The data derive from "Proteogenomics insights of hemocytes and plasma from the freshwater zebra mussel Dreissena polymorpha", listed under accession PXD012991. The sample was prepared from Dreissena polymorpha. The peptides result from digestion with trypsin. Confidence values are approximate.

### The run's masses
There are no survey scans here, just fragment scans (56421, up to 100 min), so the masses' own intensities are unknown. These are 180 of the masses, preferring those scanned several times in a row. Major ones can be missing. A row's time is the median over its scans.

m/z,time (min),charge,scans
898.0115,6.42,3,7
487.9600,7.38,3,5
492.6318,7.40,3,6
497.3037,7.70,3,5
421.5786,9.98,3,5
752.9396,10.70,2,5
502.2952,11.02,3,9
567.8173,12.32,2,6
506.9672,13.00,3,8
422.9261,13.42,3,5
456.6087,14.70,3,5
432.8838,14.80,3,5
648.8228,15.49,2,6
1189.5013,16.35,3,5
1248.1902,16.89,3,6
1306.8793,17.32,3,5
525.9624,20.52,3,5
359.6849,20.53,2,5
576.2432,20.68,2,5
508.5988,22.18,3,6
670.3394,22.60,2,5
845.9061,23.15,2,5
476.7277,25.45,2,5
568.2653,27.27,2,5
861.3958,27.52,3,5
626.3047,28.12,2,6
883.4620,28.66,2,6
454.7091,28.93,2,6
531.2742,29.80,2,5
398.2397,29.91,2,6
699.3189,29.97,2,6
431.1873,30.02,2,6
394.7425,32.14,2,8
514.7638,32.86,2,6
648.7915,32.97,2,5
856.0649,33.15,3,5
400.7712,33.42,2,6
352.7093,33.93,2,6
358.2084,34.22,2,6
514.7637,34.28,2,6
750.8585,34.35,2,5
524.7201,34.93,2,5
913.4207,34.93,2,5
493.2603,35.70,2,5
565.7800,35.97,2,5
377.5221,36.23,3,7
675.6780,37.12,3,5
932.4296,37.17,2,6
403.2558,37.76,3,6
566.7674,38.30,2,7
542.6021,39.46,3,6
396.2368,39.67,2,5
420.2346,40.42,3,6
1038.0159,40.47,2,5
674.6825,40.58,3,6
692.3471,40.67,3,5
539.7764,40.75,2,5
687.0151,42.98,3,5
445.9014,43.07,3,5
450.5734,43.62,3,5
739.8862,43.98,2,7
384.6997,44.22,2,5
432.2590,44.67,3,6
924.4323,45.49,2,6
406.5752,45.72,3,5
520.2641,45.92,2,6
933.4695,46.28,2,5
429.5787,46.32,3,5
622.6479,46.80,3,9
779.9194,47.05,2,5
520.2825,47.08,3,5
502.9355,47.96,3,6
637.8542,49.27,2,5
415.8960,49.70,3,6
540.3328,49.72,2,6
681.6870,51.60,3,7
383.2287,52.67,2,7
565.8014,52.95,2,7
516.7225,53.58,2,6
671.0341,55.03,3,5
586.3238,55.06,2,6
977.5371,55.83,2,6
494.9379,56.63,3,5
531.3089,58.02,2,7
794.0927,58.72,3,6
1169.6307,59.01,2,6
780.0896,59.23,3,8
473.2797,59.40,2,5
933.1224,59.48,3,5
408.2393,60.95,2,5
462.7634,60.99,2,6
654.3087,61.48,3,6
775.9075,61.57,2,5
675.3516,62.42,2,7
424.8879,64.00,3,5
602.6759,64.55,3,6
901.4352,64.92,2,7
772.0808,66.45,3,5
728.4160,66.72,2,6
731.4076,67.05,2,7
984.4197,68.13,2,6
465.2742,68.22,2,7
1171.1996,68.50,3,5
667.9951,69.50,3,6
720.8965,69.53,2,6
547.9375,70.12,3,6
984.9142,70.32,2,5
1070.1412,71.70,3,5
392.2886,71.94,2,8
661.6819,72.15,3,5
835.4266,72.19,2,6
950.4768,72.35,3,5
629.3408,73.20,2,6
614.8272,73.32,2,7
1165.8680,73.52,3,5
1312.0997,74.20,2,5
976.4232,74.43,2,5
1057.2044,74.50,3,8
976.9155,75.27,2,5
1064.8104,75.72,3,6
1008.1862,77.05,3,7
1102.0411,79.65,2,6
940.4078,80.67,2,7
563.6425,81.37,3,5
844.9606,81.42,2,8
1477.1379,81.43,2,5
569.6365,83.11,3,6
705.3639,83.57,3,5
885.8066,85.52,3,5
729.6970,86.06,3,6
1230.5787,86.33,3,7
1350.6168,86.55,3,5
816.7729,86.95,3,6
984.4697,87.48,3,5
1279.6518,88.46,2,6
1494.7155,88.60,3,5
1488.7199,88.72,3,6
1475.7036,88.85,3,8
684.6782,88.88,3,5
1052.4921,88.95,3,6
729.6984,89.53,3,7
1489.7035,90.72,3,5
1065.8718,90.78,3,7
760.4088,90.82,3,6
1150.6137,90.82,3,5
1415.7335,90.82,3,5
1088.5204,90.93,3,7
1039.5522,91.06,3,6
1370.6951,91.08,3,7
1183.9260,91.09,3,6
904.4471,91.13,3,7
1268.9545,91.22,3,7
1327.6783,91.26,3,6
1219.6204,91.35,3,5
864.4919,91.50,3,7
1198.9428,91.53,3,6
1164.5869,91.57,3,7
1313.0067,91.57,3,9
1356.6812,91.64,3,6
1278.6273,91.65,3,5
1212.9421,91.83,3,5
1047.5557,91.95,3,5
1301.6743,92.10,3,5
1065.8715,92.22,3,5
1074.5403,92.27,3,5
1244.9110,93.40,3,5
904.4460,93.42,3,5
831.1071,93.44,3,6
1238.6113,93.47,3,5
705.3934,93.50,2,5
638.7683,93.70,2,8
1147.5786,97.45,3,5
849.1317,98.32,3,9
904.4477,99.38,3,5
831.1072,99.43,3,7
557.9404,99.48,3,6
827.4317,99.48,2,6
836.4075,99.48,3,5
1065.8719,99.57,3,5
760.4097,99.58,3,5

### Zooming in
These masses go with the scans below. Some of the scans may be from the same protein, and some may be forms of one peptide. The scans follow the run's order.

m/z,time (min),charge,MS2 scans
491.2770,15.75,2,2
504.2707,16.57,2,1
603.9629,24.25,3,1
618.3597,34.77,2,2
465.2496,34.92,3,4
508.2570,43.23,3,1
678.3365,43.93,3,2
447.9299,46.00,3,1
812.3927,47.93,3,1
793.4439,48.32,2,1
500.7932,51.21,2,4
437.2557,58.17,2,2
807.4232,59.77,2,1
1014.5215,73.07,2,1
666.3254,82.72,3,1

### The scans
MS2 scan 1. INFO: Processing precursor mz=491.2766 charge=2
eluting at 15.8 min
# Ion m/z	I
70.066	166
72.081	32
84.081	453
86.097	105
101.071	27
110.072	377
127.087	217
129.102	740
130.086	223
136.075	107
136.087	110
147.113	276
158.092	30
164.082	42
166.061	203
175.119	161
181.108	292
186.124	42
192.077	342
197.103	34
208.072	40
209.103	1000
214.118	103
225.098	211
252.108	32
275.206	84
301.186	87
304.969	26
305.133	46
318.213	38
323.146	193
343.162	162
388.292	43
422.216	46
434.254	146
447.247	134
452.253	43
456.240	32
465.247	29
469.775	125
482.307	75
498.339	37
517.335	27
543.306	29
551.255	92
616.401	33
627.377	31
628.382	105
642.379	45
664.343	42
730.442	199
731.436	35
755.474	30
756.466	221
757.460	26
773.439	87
Suggested sequence: HAQQELKK
Confidence: 85%
Other candidates: -
From: SMC hinge domain-containing protein (DPMN_091332, A0A9D4KZC7)
Fragment matches: 147.113 y1 | 275.206 y2 | 388.292 y3 | 517.335 y4 | 209.103 b2 | 129.102 y1-H2O | 130.086 y1-NH3 | 627.377 y5-H2O | 181.108 a2 | 84.081 Imm-K-NH3 | 86.097 Imm-L/I | 101.071 Imm-Q | 110.072 Imm-H

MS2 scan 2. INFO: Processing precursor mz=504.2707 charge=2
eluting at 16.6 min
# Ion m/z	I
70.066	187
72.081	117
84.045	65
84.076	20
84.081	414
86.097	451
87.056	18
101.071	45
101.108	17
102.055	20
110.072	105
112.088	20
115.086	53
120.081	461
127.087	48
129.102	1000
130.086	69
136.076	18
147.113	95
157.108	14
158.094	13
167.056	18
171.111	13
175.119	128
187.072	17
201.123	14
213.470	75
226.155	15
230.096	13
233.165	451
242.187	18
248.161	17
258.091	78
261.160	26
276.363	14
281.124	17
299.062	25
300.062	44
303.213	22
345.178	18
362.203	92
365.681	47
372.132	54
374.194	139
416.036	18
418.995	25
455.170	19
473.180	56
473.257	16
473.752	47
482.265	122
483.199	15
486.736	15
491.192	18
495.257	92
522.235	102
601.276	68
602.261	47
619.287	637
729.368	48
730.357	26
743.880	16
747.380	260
Suggested sequence: FIKPC(cam)NTK
Confidence: 99%
Other candidates: -
From: Tetraspanin (DPMN_049050, A0A9D4K2K8)
Fragment matches: 147.113 y1 | 248.161 y2 | 362.203 y3 | 522.235 y4 | 619.287 y5 | 747.380 y6 | 374.194 y6²⁺ | 261.160 b2 | 129.102 y1-H2O | 130.086 y1-NH3 | 345.178 y3-NH3 | 601.276 y5-H2O | 602.261 y5-NH3 | 729.368 y6-H2O | 730.357 y6-NH3 | 365.681 y6-NH3²⁺ | 233.165 a2 | 226.155 int. KP | 230.096 int. PC(cam)-CO | 242.187 int. IK | 258.091 int. PC(cam) | 372.132 int. PC(cam)N | 473.180 int. PC(cam)NT | 70.066 Imm-P | 84.081 Imm-K-NH3 | 86.097 Imm-L/I | 87.056 Imm-N | 101.108 Imm-K | 120.081 Imm-F

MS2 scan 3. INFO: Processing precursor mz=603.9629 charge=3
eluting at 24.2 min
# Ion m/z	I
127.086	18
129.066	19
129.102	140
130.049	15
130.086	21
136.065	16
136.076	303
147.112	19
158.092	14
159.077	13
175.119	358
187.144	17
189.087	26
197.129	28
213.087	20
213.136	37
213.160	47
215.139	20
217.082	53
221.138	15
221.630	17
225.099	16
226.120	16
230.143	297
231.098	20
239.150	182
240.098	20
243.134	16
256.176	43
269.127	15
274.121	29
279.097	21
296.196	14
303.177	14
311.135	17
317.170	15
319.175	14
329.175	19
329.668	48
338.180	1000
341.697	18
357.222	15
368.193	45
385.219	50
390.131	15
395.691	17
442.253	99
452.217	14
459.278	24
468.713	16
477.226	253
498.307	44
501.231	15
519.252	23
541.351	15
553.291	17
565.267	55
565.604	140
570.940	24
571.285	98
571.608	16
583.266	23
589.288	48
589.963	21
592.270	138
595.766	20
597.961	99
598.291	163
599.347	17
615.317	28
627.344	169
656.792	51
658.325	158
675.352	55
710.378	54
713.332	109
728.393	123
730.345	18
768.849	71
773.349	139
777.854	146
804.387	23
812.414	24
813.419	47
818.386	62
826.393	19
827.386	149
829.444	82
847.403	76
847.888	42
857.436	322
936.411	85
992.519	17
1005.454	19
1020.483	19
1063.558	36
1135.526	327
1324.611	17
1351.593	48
Suggested sequence: VRELETEYDSEQRR
Confidence: 99%
Other candidates: -
From: Myosin tail domain-containing protein (DPMN_036197, A0A9D4MAI0)
Fragment matches: 175.119 y1 | 459.278 y3 | 230.143 y3²⁺ | 675.352 y5 | 338.180 y5²⁺ | 395.691 y6²⁺ | 477.226 y7²⁺ | 592.270 y9²⁺ | 656.792 y10²⁺ | 713.332 y11²⁺ | 777.854 y12²⁺ | 570.940 y13³⁺ | 256.176 b2 | 385.219 b3 | 498.307 b4 | 627.344 b5 | 728.393 b6 | 857.436 b7 | 1135.526 b9 | 1351.593 b11 | 818.386 b13²⁺ | 158.092 y1-NH3 | 442.253 y3-NH3 | 221.630 y3-NH3²⁺ | 658.325 y5-NH3 | 329.175 y5-H2O²⁺ | 329.668 y5-NH3²⁺ | 773.349 y6-NH3 | 936.411 y7-NH3 | 468.713 y7-NH3²⁺ | 583.266 y9-H2O²⁺ | 768.849 y12-H2O²⁺ | 239.150 b2-NH3 | 368.193 b3-NH3 | 710.378 b6-H2O | 357.222 a3 | 599.347 a5 | 829.444 a7 | 597.961 p-H2O³⁺ | 598.291 p-NH3³⁺ | 189.087 int. SE-CO | 213.087 int. ET-H2O | 215.139 int. EL-CO | 217.082 int. SE | 231.098 int. ET | 243.134 int. EL | 279.097 int. YD | 136.076 Imm-Y

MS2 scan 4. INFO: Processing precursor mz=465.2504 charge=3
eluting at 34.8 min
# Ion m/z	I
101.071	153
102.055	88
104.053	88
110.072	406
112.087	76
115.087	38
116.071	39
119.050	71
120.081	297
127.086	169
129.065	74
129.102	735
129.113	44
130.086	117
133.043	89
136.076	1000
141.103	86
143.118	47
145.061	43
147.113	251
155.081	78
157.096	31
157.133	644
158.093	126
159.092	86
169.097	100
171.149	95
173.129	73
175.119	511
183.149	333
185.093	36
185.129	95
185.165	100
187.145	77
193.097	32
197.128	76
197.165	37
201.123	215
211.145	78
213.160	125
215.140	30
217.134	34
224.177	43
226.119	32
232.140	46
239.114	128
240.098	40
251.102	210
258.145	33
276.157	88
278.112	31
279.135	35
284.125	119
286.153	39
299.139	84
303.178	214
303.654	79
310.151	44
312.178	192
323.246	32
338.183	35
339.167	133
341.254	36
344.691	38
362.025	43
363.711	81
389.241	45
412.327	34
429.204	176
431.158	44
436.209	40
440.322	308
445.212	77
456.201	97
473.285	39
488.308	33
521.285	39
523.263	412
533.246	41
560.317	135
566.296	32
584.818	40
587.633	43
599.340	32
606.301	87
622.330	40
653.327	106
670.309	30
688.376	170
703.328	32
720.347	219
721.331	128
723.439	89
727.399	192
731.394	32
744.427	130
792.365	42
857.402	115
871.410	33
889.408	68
Suggested sequence: KLVVPADM(ox)GYGAR at M+1
Confidence: 99%
Other candidates: -
From: peptidylprolyl isomerase (DPMN_095461, A0A9D4L7M0)
Fragment matches: 175.119 y1 | 303.178 y3 | 523.263 y5 | 341.254 b3 | 440.322 b4 | 723.439 b7 | 158.093 y1-NH3 | 286.153 y3-NH3 | 606.301 y6-CH4SO | 721.331 y7-CH4SO | 792.365 y8-CH4SO | 224.177 b2-H2O | 323.246 b3-H2O | 412.327 a4 | 278.112 int. GYG | 284.125 int. PAD | 431.158 int. PADM(ox) | 104.053 Imm-M | 112.087 Imm-R-NH3 | 129.113 Imm-R | 136.076 Imm-Y

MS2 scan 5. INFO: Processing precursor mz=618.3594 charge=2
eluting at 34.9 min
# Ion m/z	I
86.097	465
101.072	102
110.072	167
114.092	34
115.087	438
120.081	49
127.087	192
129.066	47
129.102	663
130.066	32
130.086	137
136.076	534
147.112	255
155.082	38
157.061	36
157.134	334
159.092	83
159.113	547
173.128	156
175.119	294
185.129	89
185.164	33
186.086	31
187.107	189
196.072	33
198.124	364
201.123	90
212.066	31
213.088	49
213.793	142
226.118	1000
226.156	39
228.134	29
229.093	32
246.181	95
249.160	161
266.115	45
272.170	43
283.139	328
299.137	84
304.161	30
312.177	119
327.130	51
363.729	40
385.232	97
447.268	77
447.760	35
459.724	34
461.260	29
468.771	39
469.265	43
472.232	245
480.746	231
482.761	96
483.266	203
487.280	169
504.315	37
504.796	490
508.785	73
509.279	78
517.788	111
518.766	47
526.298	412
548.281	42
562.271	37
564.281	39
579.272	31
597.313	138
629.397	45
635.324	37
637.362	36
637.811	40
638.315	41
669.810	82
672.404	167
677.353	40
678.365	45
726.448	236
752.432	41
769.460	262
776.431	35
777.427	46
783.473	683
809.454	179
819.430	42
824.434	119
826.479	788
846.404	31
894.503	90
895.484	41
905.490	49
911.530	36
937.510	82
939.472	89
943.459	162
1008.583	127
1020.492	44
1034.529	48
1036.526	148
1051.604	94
Suggested sequence: none found

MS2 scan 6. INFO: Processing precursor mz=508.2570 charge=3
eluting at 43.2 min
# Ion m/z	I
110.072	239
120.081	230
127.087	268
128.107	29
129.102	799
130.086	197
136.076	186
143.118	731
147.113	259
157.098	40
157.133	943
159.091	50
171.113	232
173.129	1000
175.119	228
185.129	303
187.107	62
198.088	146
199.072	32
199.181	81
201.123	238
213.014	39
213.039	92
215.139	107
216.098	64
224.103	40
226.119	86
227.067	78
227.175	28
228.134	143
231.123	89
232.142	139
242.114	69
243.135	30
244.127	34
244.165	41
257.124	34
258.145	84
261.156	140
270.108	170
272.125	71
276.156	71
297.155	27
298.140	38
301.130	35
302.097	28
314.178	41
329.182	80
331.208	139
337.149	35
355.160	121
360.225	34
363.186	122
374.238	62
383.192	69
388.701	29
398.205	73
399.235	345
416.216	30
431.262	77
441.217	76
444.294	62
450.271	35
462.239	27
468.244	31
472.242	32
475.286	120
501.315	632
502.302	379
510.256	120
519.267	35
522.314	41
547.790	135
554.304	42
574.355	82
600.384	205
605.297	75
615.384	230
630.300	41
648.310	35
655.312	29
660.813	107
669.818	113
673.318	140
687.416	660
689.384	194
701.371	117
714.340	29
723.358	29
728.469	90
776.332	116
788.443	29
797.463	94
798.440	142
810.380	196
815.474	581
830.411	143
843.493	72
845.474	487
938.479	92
Suggested sequence: ALEDGVKHYFSEK
Confidence: 99%
Other candidates: -
From: Tetraspanin (DPMN_049050, A0A9D4K2K8)
Fragment matches: 147.113 y1 | 276.156 y2 | 363.186 y3 | 510.256 y4 | 673.318 y5 | 810.380 y6 | 938.479 y7 | 519.267 y8²⁺ | 547.790 y9²⁺ | 605.297 y10²⁺ | 669.818 y11²⁺ | 185.129 b2 | 129.102 y1-H2O | 130.086 y1-NH3 | 258.145 y2-H2O | 655.312 y5-H2O | 660.813 y11-H2O²⁺ | 157.133 a2 | 272.125 int. DGV | 302.097 int. EDG | 110.072 Imm-H | 120.081 Imm-F | 136.076 Imm-Y
Likely co-fragmented peptide: ALEFLHER/2 at m/z 507.77, with 175.119 y1 | 441.217 y3 | 554.304 y4 | 701.371 y5 | 830.411 y6

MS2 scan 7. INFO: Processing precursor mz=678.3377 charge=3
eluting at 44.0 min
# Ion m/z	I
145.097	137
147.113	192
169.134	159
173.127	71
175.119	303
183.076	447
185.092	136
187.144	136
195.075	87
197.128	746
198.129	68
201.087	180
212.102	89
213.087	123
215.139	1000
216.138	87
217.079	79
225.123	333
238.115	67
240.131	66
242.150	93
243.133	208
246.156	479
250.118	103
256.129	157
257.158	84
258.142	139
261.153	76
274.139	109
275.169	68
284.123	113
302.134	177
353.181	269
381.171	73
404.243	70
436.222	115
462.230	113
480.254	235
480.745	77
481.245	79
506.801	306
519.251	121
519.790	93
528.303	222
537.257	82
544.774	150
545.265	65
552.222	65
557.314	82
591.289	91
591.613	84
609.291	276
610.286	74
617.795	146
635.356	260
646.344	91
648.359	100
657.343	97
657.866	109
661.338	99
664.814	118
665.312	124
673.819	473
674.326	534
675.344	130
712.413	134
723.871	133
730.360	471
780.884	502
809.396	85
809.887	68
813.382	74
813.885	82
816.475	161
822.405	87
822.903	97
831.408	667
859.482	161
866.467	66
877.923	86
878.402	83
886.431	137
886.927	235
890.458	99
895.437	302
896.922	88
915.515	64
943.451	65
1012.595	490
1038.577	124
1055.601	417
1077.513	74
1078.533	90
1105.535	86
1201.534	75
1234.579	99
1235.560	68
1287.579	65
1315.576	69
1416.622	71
Suggested sequence: ELQTTIEEEQRNVSEAR at M+1
Confidence: 99%
Other candidates: -
From: Myosin tail domain-containing protein (DPMN_036197, A0A9D4MAI0)
Fragment matches: 175.119 y1 | 246.156 y2 | 462.230 y4 | 675.344 y6 | 480.254 y8²⁺ | 544.774 y9²⁺ | 609.291 y10²⁺ | 673.819 y11²⁺ | 730.360 y12²⁺ | 780.884 y13²⁺ | 831.408 y14²⁺ | 895.437 y15²⁺ | 243.133 b2 | 664.814 y11-H2O²⁺ | 822.405 y14-H2O²⁺ | 886.431 y15-H2O²⁺ | 886.927 y15-NH3²⁺ | 225.123 b2-H2O | 353.181 b3-H2O | 215.139 a2 | 183.076 int. EA-H2O | 201.087 int. EA | 242.150 int. LQ | 665.312 y11-H2O²⁺ isotope | 674.326 y11²⁺ isotope | 822.903 y14-H2O²⁺ isotope

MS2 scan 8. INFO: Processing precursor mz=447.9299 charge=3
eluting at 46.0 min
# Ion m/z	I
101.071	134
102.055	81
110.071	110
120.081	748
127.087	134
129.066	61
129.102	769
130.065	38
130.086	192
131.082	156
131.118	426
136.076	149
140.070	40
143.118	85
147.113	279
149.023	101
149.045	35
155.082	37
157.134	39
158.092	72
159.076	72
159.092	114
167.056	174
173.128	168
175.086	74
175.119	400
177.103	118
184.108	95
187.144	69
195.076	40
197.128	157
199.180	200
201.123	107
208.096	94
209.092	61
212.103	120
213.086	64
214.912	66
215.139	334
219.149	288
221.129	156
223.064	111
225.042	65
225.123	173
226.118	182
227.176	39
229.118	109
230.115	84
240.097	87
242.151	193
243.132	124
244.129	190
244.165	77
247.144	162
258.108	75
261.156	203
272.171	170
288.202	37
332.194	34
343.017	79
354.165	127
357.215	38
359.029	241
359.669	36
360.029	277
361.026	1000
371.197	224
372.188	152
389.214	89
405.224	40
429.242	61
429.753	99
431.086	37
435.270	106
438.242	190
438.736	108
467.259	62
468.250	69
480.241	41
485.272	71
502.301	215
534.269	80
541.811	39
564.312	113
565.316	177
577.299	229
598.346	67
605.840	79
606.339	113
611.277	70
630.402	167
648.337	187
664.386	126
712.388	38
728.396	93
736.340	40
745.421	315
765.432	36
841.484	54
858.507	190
Suggested sequence: LQELIDKLQNK
Confidence: 99%
Other candidates: -
From: Myosin tail domain-containing protein (DPMN_036197, A0A9D4MAI0)
Fragment matches: 147.113 y1 | 261.156 y2 | 131.082 y2²⁺ | 389.214 y3 | 502.301 y4 | 745.421 y6 | 858.507 y7 | 429.753 y7²⁺ | 242.151 b2 | 371.197 b3 | 712.388 b6 | 129.102 y1-H2O | 130.086 y1-NH3 | 244.129 y2-NH3 | 372.188 y3-NH3 | 485.272 y4-NH3 | 728.396 y6-NH3 | 841.484 y7-NH3 | 541.811 y9-H2O²⁺ | 605.840 y10-H2O²⁺ | 606.339 y10-NH3²⁺ | 225.123 b2-NH3 | 354.165 b3-NH3 | 357.215 int. IDK | 101.071 Imm-Q | 102.055 Imm-E

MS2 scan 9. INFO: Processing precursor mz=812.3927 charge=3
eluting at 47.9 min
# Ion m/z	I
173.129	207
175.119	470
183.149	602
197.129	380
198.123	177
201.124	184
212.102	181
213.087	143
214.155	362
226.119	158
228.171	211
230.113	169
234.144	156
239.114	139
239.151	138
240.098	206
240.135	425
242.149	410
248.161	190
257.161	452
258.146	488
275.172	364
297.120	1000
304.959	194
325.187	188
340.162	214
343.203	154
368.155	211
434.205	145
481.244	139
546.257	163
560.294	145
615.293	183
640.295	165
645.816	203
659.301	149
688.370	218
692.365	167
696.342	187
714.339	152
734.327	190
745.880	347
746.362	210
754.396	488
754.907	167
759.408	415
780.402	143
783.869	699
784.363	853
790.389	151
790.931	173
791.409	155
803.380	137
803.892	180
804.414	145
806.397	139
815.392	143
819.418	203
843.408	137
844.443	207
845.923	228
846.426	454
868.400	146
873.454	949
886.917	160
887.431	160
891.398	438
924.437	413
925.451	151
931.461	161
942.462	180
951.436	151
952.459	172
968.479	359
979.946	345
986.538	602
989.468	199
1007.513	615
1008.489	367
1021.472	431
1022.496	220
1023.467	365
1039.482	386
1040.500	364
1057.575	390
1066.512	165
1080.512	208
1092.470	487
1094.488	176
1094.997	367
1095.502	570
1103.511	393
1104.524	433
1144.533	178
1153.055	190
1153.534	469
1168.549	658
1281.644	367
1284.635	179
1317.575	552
Suggested sequence: KVQTELEDAEERADSAEGSLQK at M+2
Confidence: 85%
Other candidates: -
From: Myosin tail domain-containing protein (DPMN_036197, A0A9D4MAI0)
Fragment matches: 275.172 y2 | 819.418 y8 | 645.816 y12²⁺ | 803.380 y15²⁺ | 924.437 y17²⁺ | 1039.482 y19²⁺ | 1103.511 y20²⁺ | 1153.055 y21²⁺ | 228.171 b2 | 886.917 b16²⁺ | 951.436 b17²⁺ | 979.946 b18²⁺ | 1023.467 b19²⁺ | 257.161 y2-H2O | 258.146 y2-NH3 | 1094.488 y20-H2O²⁺ | 1094.997 y20-NH3²⁺ | 1144.533 y21-NH3²⁺ | 925.451 b8-H2O | 1095.502 y20-NH3²⁺ isotope

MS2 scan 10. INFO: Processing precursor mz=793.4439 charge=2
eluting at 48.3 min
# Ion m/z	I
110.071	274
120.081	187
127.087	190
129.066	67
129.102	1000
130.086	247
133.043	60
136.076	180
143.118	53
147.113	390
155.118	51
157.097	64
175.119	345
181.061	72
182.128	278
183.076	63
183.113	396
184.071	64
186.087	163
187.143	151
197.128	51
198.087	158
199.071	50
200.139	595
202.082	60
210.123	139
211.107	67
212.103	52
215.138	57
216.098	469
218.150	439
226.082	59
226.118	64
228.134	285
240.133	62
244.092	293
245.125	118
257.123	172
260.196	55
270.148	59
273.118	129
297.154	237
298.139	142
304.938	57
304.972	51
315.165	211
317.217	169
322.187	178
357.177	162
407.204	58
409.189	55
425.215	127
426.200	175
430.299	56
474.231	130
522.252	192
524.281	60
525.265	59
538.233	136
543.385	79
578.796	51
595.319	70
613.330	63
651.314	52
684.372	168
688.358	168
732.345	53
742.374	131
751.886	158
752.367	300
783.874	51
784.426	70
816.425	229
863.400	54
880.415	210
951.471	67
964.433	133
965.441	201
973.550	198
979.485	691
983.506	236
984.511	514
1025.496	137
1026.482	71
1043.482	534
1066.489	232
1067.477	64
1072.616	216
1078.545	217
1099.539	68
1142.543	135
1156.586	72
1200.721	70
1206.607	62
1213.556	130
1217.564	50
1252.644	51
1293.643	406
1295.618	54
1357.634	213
Suggested sequence: EAGQKVESVDLLVAK
Confidence: 99%
Other candidates: -
From: Electron transfer flavoprotein subunit beta (DPMN_075817, A0A9D3YIV6)
Fragment matches: 147.113 y1 | 218.150 y2 | 317.217 y3 | 430.299 y4 | 543.385 y5 | 973.550 y9 | 1072.616 y10 | 1200.721 y11 | 613.330 b6 | 742.374 b7 | 1043.482 b10 | 522.252 b10²⁺ | 1156.586 b11 | 578.796 b11²⁺ | 129.102 y1-H2O | 130.086 y1-NH3 | 200.139 y2-H2O | 183.076 b2-H2O | 595.319 b6-H2O | 1025.496 b10-H2O | 1026.482 b10-NH3 | 1252.644 b12-NH3 | 784.426 p-H2O²⁺ | 257.123 int. AGQ

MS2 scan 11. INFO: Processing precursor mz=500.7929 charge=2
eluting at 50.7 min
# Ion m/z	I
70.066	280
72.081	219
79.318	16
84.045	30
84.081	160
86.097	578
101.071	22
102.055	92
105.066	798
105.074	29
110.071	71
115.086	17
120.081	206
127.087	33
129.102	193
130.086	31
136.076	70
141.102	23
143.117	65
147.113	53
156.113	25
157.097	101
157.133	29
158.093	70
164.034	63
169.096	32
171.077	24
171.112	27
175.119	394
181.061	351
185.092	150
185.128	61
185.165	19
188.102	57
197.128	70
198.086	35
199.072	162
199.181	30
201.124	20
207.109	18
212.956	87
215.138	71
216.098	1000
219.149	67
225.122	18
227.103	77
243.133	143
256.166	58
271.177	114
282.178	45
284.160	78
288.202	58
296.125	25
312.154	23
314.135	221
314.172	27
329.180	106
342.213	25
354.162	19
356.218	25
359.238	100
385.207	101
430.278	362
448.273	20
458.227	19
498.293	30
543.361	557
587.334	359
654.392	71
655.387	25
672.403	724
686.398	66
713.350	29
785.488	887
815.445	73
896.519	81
Suggested sequence: SQLEIAAIR
Confidence: 99%
Other candidates: -
From: Myosin tail domain-containing protein (DPMN_036197, A0A9D4MAI0)
Fragment matches: 175.119 y1 | 288.202 y2 | 359.238 y3 | 430.278 y4 | 543.361 y5 | 672.403 y6 | 785.488 y7 | 216.098 b2 | 329.180 b3 | 458.227 b4 | 158.093 y1-NH3 | 271.177 y2-NH3 | 342.213 y3-NH3 | 654.392 y6-H2O | 896.519 y8-NH3 | 448.273 y8-H2O²⁺ | 198.086 b2-H2O | 199.072 b2-NH3 | 312.154 b3-NH3 | 188.102 a2 | 157.133 int. IA-CO | 185.128 int. IA | 215.138 int. LE-CO | 225.122 int. LE-H2O | 243.133 int. LE | 256.166 int. IAA | 314.172 int. EIA | 356.218 int. LEI | 385.207 int. EIAA | 84.045 Imm-E-H2O | 86.097 Imm-L/I | 101.071 Imm-Q | 102.055 Imm-E

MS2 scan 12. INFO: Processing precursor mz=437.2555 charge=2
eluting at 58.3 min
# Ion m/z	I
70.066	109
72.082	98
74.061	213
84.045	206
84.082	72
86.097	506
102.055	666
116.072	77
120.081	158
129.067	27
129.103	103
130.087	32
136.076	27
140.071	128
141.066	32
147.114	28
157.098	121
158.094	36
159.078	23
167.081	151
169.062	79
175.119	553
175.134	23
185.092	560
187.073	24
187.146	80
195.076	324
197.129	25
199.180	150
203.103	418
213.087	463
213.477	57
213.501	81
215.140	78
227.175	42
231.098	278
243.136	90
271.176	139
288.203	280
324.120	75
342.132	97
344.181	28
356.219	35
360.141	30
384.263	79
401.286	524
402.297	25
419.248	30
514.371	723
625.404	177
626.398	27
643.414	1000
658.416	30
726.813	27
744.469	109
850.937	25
Suggested sequence: TELEILR
Confidence: 50%
Other candidates: TEIELLR (prob. 50%)
Mass alone cannot separate the I and L versions.
From: Mab-21-like HhH/H2TH-like domain-containing protein (DPMN_037816, A0A9D4ME94)
Fragment matches (top candidate): 175.119 y1 | 288.203 y2 | 401.286 y3 | 643.414 y5 | 231.098 b2 | 344.181 b3 | 158.094 y1-NH3 | 271.176 y2-NH3 | 384.263 y3-NH3 | 625.404 y5-H2O | 213.087 b2-H2O | 74.061 a1 | 203.103 a2 | 199.180 int. IL-CO | 227.175 int. IL | 356.219 int. LEI | 84.045 Imm-E-H2O | 86.097 Imm-L/I | 102.055 Imm-E

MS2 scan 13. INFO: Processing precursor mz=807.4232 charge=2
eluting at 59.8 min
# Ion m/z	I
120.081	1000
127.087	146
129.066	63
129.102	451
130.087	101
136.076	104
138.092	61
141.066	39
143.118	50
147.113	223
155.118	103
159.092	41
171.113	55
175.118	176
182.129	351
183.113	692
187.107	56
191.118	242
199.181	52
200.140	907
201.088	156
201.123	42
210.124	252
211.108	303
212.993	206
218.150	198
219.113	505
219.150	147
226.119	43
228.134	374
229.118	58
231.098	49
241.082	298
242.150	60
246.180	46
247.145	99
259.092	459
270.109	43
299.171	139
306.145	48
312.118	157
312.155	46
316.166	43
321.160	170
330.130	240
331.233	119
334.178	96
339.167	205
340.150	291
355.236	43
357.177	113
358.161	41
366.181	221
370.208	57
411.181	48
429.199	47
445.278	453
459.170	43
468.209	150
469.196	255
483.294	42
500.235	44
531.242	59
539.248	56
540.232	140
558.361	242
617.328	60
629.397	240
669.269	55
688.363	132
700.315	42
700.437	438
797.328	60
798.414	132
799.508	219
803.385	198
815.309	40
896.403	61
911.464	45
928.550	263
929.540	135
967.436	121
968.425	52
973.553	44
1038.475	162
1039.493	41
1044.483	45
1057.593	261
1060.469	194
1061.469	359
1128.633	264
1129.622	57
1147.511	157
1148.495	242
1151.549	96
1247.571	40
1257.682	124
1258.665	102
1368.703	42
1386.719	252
Suggested sequence: QVEEAEEVAAINLAK
Confidence: 99%
Other candidates: -
From: Myosin tail domain-containing protein (DPMN_036197, A0A9D4MAI0)
Fragment matches: 147.113 y1 | 218.150 y2 | 331.233 y3 | 445.278 y4 | 558.361 y5 | 629.397 y6 | 700.437 y7 | 799.508 y8 | 928.550 y9 | 1057.593 y10 | 1128.633 y11 | 1257.682 y12 | 1386.719 y13 | 228.134 b2 | 357.177 b3 | 129.102 y1-H2O | 130.087 y1-NH3 | 201.123 y2-NH3 | 1368.703 y13-H2O | 210.124 b2-H2O | 211.108 b2-NH3 | 339.167 b3-H2O | 340.150 b3-NH3 | 468.209 b4-H2O | 469.196 b4-NH3 | 539.248 b5-H2O | 540.232 b5-NH3 | 669.269 b6-NH3 | 797.328 b7-H2O | 896.403 b8-H2O | 967.436 b9-H2O | 968.425 b9-NH3 | 1038.475 b10-H2O | 1151.549 b11-H2O | 200.140 a2 | 798.414 p-H2O²⁺ | 143.118 int. VA-CO | 171.113 int. VA | 201.088 int. EA | 229.118 int. VE | 231.098 int. EE-CO | 241.082 int. EE-H2O | 242.150 int. VAA | 259.092 int. EE | 299.171 int. AIN | 312.118 int. EEA-H2O | 330.130 int. EEA | 355.236 int. VAAI | 358.161 int. VEE | 370.208 int. AAIN | 429.199 int. VEEA | 459.170 int. EEAE

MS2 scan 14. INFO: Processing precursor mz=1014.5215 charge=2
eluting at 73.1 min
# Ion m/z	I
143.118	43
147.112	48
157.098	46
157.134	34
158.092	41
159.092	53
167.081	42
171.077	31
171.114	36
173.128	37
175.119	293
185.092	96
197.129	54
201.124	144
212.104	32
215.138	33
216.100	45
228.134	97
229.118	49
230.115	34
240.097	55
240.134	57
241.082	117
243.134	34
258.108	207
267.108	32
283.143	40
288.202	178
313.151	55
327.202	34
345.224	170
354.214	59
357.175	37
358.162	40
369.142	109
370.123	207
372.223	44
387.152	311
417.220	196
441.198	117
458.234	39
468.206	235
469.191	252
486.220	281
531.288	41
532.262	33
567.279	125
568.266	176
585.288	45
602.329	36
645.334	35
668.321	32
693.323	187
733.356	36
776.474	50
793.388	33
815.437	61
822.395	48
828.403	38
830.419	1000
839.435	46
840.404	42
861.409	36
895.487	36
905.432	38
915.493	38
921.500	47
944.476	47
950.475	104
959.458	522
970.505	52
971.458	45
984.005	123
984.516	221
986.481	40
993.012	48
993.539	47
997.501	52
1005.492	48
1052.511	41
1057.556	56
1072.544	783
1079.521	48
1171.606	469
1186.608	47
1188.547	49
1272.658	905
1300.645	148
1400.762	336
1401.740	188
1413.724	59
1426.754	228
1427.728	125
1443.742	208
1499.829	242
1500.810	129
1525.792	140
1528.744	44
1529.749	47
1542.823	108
Suggested sequence: KLEQ(deam)DINELEVALDGANR
Confidence: 60%
Other candidates: KLEQDINELEVALDGANR at M+1 (prob. 25%)
The extra dalton could be deamidation or an isotope peak.
From: Myosin tail domain-containing protein (DPMN_036197, A0A9D4MAI0)
Fragment matches (top candidate): 175.119 y1 | 417.220 y4 | 645.334 y6 | 815.437 y8 | 944.476 y9 | 1057.556 y10 | 1186.608 y11 | 1300.645 y12 | 1413.724 y13 | 1528.744 y14 | 950.475 y17²⁺ | 971.458 b8 | 158.092 y1-NH3 | 585.288 y11-NH3²⁺ | 1005.492 p-H2O²⁺ | 1529.749 y14 isotope

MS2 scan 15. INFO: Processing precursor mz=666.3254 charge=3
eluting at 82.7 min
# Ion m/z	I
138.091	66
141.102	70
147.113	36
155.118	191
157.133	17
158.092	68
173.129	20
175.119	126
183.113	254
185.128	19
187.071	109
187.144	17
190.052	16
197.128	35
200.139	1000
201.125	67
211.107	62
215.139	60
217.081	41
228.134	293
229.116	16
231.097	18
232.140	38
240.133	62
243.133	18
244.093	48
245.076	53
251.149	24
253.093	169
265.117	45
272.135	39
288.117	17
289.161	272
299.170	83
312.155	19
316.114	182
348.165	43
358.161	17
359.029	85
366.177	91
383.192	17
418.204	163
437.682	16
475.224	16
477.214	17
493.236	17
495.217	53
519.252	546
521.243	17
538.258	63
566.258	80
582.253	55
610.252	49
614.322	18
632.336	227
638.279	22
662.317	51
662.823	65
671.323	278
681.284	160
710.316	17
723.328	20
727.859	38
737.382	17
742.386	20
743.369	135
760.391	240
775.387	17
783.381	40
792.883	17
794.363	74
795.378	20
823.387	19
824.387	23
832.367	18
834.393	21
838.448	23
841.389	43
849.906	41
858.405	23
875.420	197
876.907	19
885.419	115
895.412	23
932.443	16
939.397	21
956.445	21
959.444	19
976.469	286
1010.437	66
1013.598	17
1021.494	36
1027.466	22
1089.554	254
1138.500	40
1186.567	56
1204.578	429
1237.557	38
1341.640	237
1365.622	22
Suggested sequence: NLADEIHDLTDQLTEGGR
Confidence: 99%
Other candidates: -
From: Myosin tail domain-containing protein (DPMN_036197, A0A9D4MAI0)
Fragment matches: 175.119 y1 | 232.140 y2 | 289.161 y3 | 418.204 y4 | 519.252 y5 | 632.336 y6 | 760.391 y7 | 875.420 y8 | 976.469 y9 | 1089.554 y10 | 1204.578 y11 | 1341.640 y12 | 671.323 y12²⁺ | 727.859 y13²⁺ | 849.906 y15²⁺ | 885.419 y16²⁺ | 228.134 b2 | 299.170 b3 | 1021.494 b9 | 1365.622 b12 | 158.092 y1-NH3 | 272.135 y3-NH3 | 614.322 y6-H2O | 742.386 y7-H2O | 743.369 y7-NH3 | 959.444 y9-NH3 | 1186.567 y11-H2O | 662.317 y12-H2O²⁺ | 783.381 y14-H2O²⁺ | 841.389 y15-NH3²⁺ | 876.907 y16-NH3²⁺ | 211.107 b2-NH3 | 200.139 a2 | 157.133 int. LA-CO | 185.128 int. LA | 187.071 int. AD | 187.144 int. LT-CO | 197.128 int. LT-H2O | 201.125 int. DL-CO | 215.139 int. LT | 217.081 int. TD | 229.116 int. DL | 231.097 int. TE | 243.133 int. EI | 244.093 int. DQ | 245.076 int. DE | 251.149 int. IH | 253.093 int. HD | 288.117 int. TEG | 316.114 int. ADE | 358.161 int. DEI | 366.177 int. IHD | 495.217 int. DEIH | 662.823 y12-H2O²⁺ isotope

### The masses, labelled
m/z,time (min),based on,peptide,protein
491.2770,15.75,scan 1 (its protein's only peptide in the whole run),HAQQELKK,SMC hinge domain-containing protein (A0A9D4KZC7) (rests on one peptide)
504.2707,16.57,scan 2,FIKPC(cam)NTK,Tetraspanin (A0A9D4K2K8)
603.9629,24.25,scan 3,VRELETEYDSEQRR,Myosin tail domain-containing protein (A0A9D4MAI0)
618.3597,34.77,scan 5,unlabelled,-
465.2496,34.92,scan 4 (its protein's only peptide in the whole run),KLVVPADM(ox)GYGAR at M+1,peptidylprolyl isomerase (A0A9D4L7M0) (rests on one peptide)
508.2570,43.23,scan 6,ALEDGVKHYFSEK,Tetraspanin (A0A9D4K2K8)
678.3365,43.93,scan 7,ELQTTIEEEQRNVSEAR at M+1,Myosin tail domain-containing protein (A0A9D4MAI0)
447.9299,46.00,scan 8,LQELIDKLQNK,Myosin tail domain-containing protein (A0A9D4MAI0)
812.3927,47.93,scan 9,KVQTELEDAEERADSAEGSLQK at M+2,Myosin tail domain-containing protein (A0A9D4MAI0)
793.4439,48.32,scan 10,EAGQKVESVDLLVAK,Electron transfer flavoprotein subunit beta (A0A9D3YIV6)
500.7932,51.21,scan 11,SQLEIAAIR,Myosin tail domain-containing protein (A0A9D4MAI0)
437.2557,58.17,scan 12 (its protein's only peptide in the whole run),TELEILR (I or L uncertain),Mab-21-like HhH/H2TH-like domain-containing protein (A0A9D4ME94) (rests on one peptide)
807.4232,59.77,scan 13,QVEEAEEVAAINLAK,Myosin tail domain-containing protein (A0A9D4MAI0)
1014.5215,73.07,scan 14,KLEQ(deam)DINELEVALDGANR (uncertain),Myosin tail domain-containing protein (A0A9D4MAI0)
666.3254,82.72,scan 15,NLADEIHDLTDQLTEGGR,Myosin tail domain-containing protein (A0A9D4MAI0)

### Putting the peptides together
- Scans 2 and 6: 2 peptides of Tetraspanin (DPMN_049050, A0A9D4K2K8). These scans cover residues 122-134 and 173-180 of its 222 residues.
- Scans 3, 7, 8, 9, 11, 13, 14 and 15: 8 peptides of Myosin tail domain-containing protein (DPMN_036197, A0A9D4MAI0). These scans cover residues 708-725, 765-773, 821-838, 856-872, 1023-1036, 1068-1078, 1085-1099 and 1102-1123 of its 1180 residues.